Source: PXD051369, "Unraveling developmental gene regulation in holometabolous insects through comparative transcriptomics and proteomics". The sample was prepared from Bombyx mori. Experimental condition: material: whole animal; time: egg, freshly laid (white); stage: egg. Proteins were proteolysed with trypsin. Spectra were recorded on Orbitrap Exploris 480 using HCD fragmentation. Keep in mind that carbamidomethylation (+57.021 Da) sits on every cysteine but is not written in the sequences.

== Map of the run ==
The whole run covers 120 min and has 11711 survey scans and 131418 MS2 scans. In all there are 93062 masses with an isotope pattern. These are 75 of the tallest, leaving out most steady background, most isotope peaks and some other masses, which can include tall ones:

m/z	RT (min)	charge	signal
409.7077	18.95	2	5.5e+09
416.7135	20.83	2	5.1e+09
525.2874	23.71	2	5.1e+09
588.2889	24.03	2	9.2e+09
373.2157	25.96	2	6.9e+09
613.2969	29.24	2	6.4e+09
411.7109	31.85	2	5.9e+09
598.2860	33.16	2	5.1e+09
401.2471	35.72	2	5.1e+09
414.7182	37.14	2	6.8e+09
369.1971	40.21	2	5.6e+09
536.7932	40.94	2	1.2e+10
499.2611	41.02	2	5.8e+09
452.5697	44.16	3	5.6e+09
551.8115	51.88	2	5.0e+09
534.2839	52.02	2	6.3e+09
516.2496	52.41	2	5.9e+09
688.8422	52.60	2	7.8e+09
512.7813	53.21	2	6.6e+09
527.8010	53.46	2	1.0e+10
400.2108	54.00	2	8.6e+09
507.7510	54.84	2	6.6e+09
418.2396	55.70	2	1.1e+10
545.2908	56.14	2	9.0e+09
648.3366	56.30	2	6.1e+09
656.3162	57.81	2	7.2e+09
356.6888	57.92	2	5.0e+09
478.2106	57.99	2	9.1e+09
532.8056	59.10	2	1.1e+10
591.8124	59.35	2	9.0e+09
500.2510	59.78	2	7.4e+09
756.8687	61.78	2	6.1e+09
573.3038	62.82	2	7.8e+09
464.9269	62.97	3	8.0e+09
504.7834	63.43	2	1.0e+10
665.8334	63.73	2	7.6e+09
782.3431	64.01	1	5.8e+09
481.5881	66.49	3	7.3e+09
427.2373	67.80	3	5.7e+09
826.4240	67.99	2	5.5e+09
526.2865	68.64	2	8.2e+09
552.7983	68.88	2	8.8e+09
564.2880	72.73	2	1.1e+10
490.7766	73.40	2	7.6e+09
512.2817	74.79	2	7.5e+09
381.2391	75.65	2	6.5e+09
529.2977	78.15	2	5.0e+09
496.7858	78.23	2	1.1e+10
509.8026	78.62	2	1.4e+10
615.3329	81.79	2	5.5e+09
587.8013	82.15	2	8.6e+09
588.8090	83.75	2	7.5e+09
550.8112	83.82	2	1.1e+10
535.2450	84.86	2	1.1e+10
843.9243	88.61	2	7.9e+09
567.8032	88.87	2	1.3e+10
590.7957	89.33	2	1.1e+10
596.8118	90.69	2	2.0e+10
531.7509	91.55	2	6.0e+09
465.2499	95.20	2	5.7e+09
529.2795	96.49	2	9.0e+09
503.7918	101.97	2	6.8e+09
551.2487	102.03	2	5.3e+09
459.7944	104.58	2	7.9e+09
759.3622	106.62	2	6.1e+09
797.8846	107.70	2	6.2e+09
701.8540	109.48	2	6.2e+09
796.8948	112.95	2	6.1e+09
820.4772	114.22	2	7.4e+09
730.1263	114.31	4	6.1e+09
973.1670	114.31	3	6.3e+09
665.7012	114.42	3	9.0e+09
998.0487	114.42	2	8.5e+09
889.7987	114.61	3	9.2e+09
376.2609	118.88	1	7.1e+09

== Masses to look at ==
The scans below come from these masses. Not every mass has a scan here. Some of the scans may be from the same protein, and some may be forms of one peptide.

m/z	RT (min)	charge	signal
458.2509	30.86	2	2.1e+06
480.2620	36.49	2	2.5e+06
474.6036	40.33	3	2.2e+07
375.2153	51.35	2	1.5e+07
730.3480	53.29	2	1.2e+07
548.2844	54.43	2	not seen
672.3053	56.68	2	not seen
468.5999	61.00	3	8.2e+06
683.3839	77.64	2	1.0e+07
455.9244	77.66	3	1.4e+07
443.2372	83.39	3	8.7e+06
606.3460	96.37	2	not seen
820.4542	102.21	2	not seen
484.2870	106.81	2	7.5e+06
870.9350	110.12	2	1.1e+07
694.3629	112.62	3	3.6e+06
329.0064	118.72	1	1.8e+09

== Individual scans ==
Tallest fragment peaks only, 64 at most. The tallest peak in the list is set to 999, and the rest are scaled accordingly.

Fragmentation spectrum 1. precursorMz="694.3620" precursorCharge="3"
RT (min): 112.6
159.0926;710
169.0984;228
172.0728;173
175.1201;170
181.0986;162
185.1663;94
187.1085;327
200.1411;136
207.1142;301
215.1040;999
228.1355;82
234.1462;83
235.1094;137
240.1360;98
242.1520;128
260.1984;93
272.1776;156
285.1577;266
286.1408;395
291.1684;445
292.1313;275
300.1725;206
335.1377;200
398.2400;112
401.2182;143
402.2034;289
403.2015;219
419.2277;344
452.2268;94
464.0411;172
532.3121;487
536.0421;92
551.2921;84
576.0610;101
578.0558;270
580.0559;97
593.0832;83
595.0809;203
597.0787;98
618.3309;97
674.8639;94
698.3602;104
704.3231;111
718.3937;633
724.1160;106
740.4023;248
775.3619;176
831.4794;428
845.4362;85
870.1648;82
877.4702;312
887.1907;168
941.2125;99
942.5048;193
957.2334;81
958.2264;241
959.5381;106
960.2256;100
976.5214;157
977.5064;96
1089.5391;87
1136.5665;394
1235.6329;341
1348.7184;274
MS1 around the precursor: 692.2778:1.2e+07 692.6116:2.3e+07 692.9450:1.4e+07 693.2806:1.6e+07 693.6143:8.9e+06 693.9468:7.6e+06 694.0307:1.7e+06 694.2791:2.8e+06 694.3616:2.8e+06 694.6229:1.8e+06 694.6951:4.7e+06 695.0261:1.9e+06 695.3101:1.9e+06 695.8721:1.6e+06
Ion assignments:
260.1984,y2
740.4023,y6
877.4702,y7
976.5214,y8
1136.5665,y9
1235.6329,y10
1348.7184,y11
674.8639,y11²⁺
215.1040,b2
286.1408,b3
187.1085,a2
285.1577,internal GNI
292.1313,internal AYG
335.1377,internal YGN
398.2400,internal GNIL
Candidate: VDAYGNILVCVHGFEFLK (confident, 99%)
Protein: Cytosolic purine 5'-nucleotidase (A0A8R1WL78)

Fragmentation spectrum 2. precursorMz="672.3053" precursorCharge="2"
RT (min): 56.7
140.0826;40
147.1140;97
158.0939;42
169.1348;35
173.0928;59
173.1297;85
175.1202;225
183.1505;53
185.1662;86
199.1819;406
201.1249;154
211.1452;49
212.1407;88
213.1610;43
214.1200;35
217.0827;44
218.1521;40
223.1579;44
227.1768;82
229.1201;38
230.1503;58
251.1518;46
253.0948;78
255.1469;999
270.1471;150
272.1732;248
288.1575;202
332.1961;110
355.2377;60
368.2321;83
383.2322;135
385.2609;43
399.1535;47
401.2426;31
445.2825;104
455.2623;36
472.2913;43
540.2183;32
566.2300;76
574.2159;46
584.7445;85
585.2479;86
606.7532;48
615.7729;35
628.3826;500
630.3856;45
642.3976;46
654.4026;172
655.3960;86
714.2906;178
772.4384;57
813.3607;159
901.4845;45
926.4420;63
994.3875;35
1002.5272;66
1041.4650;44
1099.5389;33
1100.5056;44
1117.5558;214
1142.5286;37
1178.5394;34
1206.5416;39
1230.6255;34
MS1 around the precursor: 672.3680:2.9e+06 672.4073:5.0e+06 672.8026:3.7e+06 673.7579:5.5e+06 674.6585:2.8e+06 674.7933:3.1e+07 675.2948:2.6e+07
Ion assignments:
175.1202,y1
585.2479,y4
714.2906,y5
813.3607,y6
926.4420,y7
1041.4650,y8
1142.5286,y9
158.0939,y1-NH3
399.1535,b4-H2O
173.0928,a2
Candidate: EATDLVESCYR with an M+1 precursor (probable, 90%)
Protein: Nuclear pore complex protein Nup205 (A0A8R2M2J1)

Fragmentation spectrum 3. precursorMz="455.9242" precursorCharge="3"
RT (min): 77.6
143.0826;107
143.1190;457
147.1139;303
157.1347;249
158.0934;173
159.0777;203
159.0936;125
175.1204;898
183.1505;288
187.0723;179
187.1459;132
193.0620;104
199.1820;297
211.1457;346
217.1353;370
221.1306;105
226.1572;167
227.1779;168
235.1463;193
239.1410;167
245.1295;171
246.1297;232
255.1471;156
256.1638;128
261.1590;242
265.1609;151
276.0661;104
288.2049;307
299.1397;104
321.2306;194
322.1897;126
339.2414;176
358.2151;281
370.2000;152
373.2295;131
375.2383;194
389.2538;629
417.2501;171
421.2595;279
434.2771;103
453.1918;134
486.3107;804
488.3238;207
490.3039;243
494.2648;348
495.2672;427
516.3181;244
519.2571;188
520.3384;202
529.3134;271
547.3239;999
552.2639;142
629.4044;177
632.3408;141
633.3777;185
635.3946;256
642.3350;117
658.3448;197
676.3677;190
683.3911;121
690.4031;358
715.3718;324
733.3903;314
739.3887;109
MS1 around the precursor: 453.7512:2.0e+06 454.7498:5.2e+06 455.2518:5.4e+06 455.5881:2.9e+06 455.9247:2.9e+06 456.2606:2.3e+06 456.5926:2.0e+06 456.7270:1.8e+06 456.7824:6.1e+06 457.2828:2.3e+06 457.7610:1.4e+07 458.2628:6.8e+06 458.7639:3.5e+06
Ion assignments:
175.1204,y1
288.2049,y2
389.2538,y3
490.3039,y4
547.3239,y5
676.3677,y6
733.3903,y7
226.1572,b2
339.2414,b3
486.3107,b4
633.3777,b5
690.4031,b6
158.0934,y1-NH3
529.3134,y5-H2O
265.1609,y5-H2O²⁺
715.3718,y7-H2O
321.2306,b3-H2O
235.1463,b4-NH3²⁺
159.0777,internal GT
183.1505,internal PL-CO
187.0723,internal GE
211.1457,internal PL
358.2151,internal PLF
Candidate: KPLFFGEGTTLR (confident, 99%)
Protein: Cytosolic purine 5'-nucleotidase (A0A8R1WL78)

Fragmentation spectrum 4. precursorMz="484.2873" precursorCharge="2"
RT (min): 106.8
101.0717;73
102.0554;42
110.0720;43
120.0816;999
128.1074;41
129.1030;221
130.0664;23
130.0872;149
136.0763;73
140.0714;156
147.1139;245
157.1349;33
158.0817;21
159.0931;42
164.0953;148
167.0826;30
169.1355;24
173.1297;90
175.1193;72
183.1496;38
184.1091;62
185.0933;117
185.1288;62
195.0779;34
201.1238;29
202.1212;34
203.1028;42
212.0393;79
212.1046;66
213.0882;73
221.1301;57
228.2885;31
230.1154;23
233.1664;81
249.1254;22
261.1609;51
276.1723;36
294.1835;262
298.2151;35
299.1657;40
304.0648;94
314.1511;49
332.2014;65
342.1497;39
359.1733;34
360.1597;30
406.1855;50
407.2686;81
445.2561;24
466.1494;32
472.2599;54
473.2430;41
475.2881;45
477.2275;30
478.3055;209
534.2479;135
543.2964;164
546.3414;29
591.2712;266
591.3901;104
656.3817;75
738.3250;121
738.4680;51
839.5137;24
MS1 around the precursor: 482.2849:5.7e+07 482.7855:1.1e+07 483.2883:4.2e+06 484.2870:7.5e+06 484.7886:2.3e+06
Ion assignments:
147.1139,y1
294.1835,y2
407.2686,y3
478.3055,y4
591.3901,y5
738.4680,y6
839.5137,y7
230.1154,b2
129.1030,y1-H2O
130.0872,y1-NH3
276.1723,y2-H2O
212.1046,b2-H2O
213.0882,b2-NH3
359.1733,b3-H2O
360.1597,b3-NH3
472.2599,b4-H2O
473.2430,b4-NH3
543.2964,b5-H2O
656.3817,b6-H2O
101.0717,a1
202.1212,a2
157.1349,internal LA-CO
185.1288,internal LA
221.1301,internal TF-CO
233.1664,internal FL-CO
249.1254,internal TF
261.1609,internal FL
298.2151,internal LAL
332.2014,internal FLA
120.0816,Imm-F
Candidate: QTFLALFK (confident, 99%)
Protein: Nuclear pore complex protein Nup205 (A0A8R2M2J1)

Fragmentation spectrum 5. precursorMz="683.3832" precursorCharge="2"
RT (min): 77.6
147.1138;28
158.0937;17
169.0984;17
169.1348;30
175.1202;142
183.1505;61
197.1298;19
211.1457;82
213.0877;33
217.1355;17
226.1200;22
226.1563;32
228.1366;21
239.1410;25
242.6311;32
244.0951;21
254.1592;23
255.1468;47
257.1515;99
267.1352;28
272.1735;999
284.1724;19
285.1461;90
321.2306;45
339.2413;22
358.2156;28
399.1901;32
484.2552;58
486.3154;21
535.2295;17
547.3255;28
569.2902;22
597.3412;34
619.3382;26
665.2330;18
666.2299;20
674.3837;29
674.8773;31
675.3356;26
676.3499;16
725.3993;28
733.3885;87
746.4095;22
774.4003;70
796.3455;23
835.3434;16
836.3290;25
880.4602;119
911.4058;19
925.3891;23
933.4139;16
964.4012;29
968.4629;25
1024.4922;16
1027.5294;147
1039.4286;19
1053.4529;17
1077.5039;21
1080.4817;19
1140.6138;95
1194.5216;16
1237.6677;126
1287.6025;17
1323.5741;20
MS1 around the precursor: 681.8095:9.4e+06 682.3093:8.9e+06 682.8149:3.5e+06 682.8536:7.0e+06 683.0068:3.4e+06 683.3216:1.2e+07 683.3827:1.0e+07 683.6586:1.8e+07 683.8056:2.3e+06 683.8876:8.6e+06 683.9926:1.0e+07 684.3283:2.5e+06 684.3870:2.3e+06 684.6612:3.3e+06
The same neutral mass as scan 3, in a different charge state and at about the same time. Recurring here: scan 3's b2, b3, b4, y1, y5 and y7.
Ion assignments:
175.1202,y1
547.3255,y5
733.3885,y7
880.4602,y8
1027.5294,y9
1140.6138,y10
1237.6677,y11
619.3382,y11²⁺
226.1563,b2
339.2413,b3
486.3154,b4
158.0937,y1-NH3
321.2306,b3-H2O
674.3837,prec-H2O²⁺
674.8773,prec-NH3²⁺
244.0951,internal GEG
358.2156,internal PLF
Candidate: KPLFFGEGTTLR (confident, 99%)
Protein: Cytosolic purine 5'-nucleotidase (A0A8R1WL78)

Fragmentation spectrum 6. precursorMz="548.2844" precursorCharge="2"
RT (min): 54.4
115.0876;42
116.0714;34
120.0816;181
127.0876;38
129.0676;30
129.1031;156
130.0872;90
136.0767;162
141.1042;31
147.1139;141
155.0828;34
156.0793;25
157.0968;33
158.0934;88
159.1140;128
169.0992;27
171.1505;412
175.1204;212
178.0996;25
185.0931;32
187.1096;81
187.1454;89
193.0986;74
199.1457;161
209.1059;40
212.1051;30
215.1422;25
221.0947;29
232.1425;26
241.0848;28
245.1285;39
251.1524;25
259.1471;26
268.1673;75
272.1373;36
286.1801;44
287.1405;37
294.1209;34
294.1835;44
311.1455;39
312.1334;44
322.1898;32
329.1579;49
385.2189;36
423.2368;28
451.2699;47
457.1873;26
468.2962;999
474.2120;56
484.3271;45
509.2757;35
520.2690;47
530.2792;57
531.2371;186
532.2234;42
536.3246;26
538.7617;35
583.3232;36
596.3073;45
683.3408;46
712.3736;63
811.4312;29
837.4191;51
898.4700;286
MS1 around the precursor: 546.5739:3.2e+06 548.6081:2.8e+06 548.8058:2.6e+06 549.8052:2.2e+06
Ion assignments: no ion series assigned
Candidate: not identified

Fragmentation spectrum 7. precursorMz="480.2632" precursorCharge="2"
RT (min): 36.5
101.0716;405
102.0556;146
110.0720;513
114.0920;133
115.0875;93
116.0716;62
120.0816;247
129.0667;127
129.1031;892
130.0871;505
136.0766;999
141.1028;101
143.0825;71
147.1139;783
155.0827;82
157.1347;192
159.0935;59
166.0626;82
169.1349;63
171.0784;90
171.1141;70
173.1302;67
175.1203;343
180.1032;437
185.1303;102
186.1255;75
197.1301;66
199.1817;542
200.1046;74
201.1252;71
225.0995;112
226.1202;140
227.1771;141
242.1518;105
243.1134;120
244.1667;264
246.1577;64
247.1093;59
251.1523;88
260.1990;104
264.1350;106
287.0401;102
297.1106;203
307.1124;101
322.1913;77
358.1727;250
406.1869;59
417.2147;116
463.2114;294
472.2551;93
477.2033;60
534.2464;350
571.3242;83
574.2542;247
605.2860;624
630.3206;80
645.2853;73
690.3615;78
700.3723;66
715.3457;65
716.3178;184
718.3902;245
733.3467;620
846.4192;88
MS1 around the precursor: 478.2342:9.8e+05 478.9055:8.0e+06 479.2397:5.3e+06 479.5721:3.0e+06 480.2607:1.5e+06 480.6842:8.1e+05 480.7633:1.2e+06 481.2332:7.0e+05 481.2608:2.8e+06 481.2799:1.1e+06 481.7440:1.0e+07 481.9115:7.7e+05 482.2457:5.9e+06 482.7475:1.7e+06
Ion assignments:
175.1203,y1
246.1577,y2
406.1869,y3
463.2114,y4
534.2464,y5
605.2860,y6
733.3467,y7
227.1771,b2
716.3178,y7-NH3
199.1817,a2
200.1046,internal AAG
101.0716,Imm-Q
Candidate: LLQAAGCAR (confident, 99%)
Protein: Division abnormally delayed protein (A0A8R2AKS2)

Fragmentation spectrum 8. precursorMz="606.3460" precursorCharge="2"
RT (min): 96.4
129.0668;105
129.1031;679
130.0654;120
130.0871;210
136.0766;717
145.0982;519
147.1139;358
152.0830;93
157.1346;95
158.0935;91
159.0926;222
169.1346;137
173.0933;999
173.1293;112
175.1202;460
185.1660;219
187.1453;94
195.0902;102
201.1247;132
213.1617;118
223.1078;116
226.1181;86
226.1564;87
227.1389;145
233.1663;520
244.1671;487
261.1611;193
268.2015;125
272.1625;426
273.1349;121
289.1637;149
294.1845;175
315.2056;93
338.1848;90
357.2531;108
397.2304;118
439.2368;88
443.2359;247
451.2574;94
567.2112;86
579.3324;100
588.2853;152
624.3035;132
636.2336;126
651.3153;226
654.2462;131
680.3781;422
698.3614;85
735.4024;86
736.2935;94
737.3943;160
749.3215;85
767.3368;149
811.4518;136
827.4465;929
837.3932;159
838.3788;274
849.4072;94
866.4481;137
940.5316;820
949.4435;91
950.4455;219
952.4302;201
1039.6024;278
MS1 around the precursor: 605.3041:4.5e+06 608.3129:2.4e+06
Ion assignments:
175.1202,y1
338.1848,y2
579.3324,y4
680.3781,y5
827.4465,y6
940.5316,y7
1039.6024,y8
173.0933,b2
272.1625,b3
158.0935,y1-NH3
145.0982,a2
244.1671,a3
185.1660,internal VL-CO
213.1617,internal VL
233.1663,internal LF-CO
261.1611,internal LF
136.0766,Imm-Y
Candidate: TAVLFTQLYR (confident, 99%)
Protein: Division abnormally delayed protein (A0A8R2AKS2)

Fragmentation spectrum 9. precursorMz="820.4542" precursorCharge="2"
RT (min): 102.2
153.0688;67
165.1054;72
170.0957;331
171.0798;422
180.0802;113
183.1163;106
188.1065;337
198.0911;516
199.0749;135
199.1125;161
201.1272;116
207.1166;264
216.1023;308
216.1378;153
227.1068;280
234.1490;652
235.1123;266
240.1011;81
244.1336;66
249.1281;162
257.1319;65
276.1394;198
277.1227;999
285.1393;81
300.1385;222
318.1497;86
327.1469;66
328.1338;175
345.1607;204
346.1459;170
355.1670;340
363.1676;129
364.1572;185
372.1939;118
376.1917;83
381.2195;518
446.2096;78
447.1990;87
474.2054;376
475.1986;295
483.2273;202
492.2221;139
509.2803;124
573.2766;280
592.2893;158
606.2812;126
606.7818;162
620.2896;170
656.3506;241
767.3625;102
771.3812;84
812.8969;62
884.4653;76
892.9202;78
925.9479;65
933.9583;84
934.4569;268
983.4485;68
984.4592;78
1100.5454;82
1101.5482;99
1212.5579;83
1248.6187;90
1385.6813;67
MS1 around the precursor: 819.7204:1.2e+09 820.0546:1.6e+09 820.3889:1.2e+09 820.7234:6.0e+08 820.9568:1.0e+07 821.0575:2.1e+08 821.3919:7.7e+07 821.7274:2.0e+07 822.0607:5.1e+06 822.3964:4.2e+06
Ion assignments: no ion series assigned
Candidate: unassigned

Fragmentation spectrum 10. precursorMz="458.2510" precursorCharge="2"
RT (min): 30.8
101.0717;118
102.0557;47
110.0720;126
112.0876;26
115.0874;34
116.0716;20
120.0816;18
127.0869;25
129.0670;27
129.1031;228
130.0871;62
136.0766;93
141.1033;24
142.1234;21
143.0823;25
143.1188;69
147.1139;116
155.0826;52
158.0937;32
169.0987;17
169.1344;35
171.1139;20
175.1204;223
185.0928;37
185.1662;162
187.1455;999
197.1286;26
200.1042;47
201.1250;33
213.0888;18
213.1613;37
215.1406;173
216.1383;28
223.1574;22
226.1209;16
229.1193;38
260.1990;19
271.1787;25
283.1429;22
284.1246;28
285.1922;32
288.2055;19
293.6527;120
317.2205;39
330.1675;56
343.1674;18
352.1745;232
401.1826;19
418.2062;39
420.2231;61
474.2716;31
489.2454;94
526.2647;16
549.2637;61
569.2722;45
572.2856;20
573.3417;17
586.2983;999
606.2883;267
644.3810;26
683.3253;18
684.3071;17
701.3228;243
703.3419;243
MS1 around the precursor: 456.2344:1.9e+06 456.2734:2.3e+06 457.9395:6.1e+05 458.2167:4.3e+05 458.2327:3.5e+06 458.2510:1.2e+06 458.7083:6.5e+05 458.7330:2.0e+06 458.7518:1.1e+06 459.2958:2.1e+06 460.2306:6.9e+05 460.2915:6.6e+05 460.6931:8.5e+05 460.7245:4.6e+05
Ion assignments:
175.1204,y1
420.2231,y4
549.2637,y5
606.2883,y6
703.3419,y7
352.1745,y7²⁺
213.1613,b2
158.0937,y1-NH3
343.1674,y7-H2O²⁺
185.1662,a2
284.1246,internal PGE
102.0557,Imm-E
112.0876,Imm-R-NH3
Candidate: LVPGESSAR (confident, 98%)
Protein: Nuclear pore complex protein Nup205 (A0A8R2M2J1)

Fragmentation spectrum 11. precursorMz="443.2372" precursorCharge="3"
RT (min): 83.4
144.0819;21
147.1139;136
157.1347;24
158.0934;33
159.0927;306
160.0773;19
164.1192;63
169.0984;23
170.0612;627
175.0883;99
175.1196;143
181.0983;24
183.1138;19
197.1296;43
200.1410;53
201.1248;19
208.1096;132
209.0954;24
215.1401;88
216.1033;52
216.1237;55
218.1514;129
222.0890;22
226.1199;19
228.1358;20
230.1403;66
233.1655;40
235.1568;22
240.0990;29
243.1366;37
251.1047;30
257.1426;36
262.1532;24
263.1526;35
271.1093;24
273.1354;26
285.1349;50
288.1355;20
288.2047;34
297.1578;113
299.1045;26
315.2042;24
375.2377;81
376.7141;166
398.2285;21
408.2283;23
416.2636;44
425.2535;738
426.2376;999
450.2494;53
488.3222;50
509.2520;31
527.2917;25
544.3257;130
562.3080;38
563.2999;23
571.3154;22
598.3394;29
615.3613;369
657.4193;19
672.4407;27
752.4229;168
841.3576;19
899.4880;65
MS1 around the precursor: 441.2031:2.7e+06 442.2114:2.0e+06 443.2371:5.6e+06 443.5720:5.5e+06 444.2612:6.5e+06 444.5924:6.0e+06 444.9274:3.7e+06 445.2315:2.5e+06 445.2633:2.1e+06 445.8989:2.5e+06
Ion assignments:
175.1196,y1
288.2047,y2
416.2636,y3
544.3257,y4
615.3613,y5
752.4229,y6
376.7141,y6²⁺
899.4880,y7
450.2494,y7²⁺
571.3154,y9²⁺
158.0934,y1-NH3
527.2917,y4-NH3
598.3394,y5-NH3
562.3080,y9-H2O²⁺
288.1355,a2
159.0927,Imm-W
Candidate: WELFHAQQLR (confident, 99%)
Protein: Nuclear pore complex protein Nup205 (A0A8R2M2J1)

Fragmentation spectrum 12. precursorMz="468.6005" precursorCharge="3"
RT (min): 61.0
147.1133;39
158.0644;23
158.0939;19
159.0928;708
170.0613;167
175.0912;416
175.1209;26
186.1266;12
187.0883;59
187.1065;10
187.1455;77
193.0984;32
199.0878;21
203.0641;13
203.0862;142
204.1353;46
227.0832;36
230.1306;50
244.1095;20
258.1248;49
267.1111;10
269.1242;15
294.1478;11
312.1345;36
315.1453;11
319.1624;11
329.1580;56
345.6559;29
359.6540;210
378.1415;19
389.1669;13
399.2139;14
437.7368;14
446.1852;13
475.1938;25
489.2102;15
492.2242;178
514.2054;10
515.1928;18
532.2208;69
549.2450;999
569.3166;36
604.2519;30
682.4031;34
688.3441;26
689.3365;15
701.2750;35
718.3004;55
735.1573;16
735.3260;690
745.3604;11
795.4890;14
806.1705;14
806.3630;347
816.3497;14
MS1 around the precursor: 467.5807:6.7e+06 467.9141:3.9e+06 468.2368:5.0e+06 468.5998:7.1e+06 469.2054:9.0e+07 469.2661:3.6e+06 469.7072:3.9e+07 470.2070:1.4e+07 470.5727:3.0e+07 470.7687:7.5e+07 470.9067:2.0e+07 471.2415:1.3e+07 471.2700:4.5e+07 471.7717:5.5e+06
Ion assignments:
175.1209,y1
399.2139,y3
569.3166,y5
682.4031,y6
795.4890,y7
158.0939,y1-NH3
437.7368,b8-H2O²⁺
187.1455,a2
Candidate: TLQEHLLGLSHR (probable, 90%)
Protein: Division abnormally delayed protein (A0A8R2AKS2)

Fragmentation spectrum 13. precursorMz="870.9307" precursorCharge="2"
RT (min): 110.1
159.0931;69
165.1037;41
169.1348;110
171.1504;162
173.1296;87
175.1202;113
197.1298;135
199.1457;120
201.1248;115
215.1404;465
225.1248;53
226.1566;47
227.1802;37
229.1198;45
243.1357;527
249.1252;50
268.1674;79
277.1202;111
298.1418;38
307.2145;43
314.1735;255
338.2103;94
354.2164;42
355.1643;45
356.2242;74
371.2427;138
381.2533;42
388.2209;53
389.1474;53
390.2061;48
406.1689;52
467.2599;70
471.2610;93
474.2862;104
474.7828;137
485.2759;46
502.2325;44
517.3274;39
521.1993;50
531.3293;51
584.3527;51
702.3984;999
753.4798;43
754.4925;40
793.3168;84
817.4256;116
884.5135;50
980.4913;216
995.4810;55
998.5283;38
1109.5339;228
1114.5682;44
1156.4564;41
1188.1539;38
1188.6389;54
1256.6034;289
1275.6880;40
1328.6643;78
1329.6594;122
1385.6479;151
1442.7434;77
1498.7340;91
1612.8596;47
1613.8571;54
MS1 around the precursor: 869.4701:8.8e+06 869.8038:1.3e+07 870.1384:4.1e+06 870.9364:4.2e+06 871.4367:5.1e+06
Ion assignments:
175.1202,y1
371.2427,y3
702.3984,y6
817.4256,y7
980.4913,y8
1109.5339,y9
1256.6034,y10
1385.6479,y11
1498.7340,y12
243.1357,b2
356.2242,b3
354.2164,y3-NH3
225.1248,b2-H2O
338.2103,b3-H2O
215.1404,a2
169.1348,internal PV-CO
197.1298,internal PV
249.1252,internal EF-CO
277.1202,internal EF
390.2061,internal LEF
Candidate: EILEFEYDPSFPVR (confident, 99%)
Protein: Cytosolic purine 5'-nucleotidase (A0A8R1WL78)

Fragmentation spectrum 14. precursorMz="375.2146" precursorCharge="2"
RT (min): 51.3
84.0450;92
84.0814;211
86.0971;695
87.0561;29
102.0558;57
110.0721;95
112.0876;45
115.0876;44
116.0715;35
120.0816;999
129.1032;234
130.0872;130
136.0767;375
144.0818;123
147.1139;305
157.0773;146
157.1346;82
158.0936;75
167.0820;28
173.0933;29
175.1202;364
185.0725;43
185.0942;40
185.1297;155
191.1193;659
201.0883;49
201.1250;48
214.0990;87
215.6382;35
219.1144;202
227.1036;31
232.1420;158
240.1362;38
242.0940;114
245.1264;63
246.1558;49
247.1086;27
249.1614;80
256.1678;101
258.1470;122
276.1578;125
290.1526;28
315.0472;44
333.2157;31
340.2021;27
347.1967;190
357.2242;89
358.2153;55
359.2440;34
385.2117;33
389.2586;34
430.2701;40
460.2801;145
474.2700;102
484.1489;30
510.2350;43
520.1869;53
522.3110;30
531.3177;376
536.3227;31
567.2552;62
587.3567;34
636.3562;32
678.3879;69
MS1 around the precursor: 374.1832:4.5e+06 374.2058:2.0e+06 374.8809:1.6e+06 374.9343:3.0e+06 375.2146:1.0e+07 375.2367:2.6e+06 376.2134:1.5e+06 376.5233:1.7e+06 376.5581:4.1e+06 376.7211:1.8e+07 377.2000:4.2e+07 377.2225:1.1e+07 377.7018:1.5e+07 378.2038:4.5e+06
Ion assignments:
147.1139,y1
276.1578,y2
347.1967,y3
460.2801,y4
531.3177,y5
678.3879,y6
219.1144,b2
290.1526,b3
474.2700,b5
129.1032,y1-H2O
130.0872,y1-NH3
258.1470,y2-H2O
191.1193,a2
157.1346,internal AL-CO
173.0933,internal AE-CO
185.1297,internal AL
201.0883,internal AE
256.1678,internal ALA
385.2117,internal ALAE
84.0450,Imm-E-H2O
84.0814,Imm-K-NH3
86.0971,Imm-L/I
102.0558,Imm-E
120.0816,Imm-F
Candidate: AFALAEK (confident, 99%)
Protein: Insulin-like domain-containing protein (100653512, A0A8R2GCF3)

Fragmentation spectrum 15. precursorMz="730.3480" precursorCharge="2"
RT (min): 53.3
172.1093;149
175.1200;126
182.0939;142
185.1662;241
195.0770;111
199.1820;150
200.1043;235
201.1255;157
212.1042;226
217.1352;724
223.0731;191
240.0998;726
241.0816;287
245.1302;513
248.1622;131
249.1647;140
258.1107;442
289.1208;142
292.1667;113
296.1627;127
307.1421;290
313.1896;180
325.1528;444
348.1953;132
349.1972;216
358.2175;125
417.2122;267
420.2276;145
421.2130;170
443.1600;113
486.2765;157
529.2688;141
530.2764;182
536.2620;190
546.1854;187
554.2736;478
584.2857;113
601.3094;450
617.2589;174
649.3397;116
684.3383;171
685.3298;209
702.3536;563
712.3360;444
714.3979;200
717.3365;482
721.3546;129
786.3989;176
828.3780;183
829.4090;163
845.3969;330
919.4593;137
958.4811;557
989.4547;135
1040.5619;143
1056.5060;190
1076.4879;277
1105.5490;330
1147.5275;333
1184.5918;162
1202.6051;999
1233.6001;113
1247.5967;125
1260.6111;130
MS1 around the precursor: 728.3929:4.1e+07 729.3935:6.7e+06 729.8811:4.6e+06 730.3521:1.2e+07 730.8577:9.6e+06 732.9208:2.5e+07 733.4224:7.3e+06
Ion assignments:
175.1200,y1
601.3094,y7
714.3979,y8
989.4547,y10
1076.4879,y11
1147.5275,y12
1260.6111,y13
200.1043,b2
313.1896,b3
584.2857,y7-NH3
182.0939,b2-H2O
296.1627,b3-NH3
172.1093,a2
721.3546,prec-H2O²⁺
Candidate: QAIASCDLPTGGGGR (probable, 90%)
Protein: Nuclear pore complex protein Nup205 (A0A8R2M2J1)

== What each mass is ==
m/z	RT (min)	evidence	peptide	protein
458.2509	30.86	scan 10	LVPGESSAR	Nuclear pore complex protein Nup205 (A0A8R2M2J1)
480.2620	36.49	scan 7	LLQAAGCAR	Division abnormally delayed protein (A0A8R2AKS2)
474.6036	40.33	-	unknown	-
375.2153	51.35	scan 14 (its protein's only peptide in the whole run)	AFALAEK	Insulin-like domain-containing protein (A0A8R2GCF3) (rests on one peptide)
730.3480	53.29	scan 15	QAIASCDLPTGGGGR	Nuclear pore complex protein Nup205 (A0A8R2M2J1)
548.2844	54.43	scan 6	unknown	-
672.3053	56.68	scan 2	EATDLVESCYR with an M+1 precursor	Nuclear pore complex protein Nup205 (A0A8R2M2J1)
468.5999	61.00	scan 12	TLQEHLLGLSHR	Division abnormally delayed protein (A0A8R2AKS2)
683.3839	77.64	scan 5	KPLFFGEGTTLR	Cytosolic purine 5'-nucleotidase (A0A8R1WL78)
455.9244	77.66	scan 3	KPLFFGEGTTLR	Cytosolic purine 5'-nucleotidase (A0A8R1WL78)
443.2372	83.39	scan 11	WELFHAQQLR	Nuclear pore complex protein Nup205 (A0A8R2M2J1)
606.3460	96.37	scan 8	TAVLFTQLYR	Division abnormally delayed protein (A0A8R2AKS2)
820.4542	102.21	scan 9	unknown	-
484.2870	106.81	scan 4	QTFLALFK	Nuclear pore complex protein Nup205 (A0A8R2M2J1)
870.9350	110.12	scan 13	EILEFEYDPSFPVR	Cytosolic purine 5'-nucleotidase (A0A8R1WL78)
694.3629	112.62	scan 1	VDAYGNILVCVHGFEFLK	Cytosolic purine 5'-nucleotidase (A0A8R1WL78)
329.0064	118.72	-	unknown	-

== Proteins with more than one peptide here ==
- Scans 1, 3, 5 and 13: 3 peptides of Cytosolic purine 5'-nucleotidase (A0A8R1WL78). These scans cover residues 142-155, 169-186 and 349-360 of its 634 residues.
- Scans 2, 4, 10, 11 and 15: 5 peptides of Nuclear pore complex protein Nup205 (A0A8R2M2J1). These scans cover residues 50-57, 1002-1012, 1127-1151 and 1731-1739 of its 1858 residues.
- Scans 7, 8 and 12: 3 peptides of Division abnormally delayed protein (A0A8R2AKS2). These scans cover residues 90-101, 106-115 and 252-260 of its 563 residues.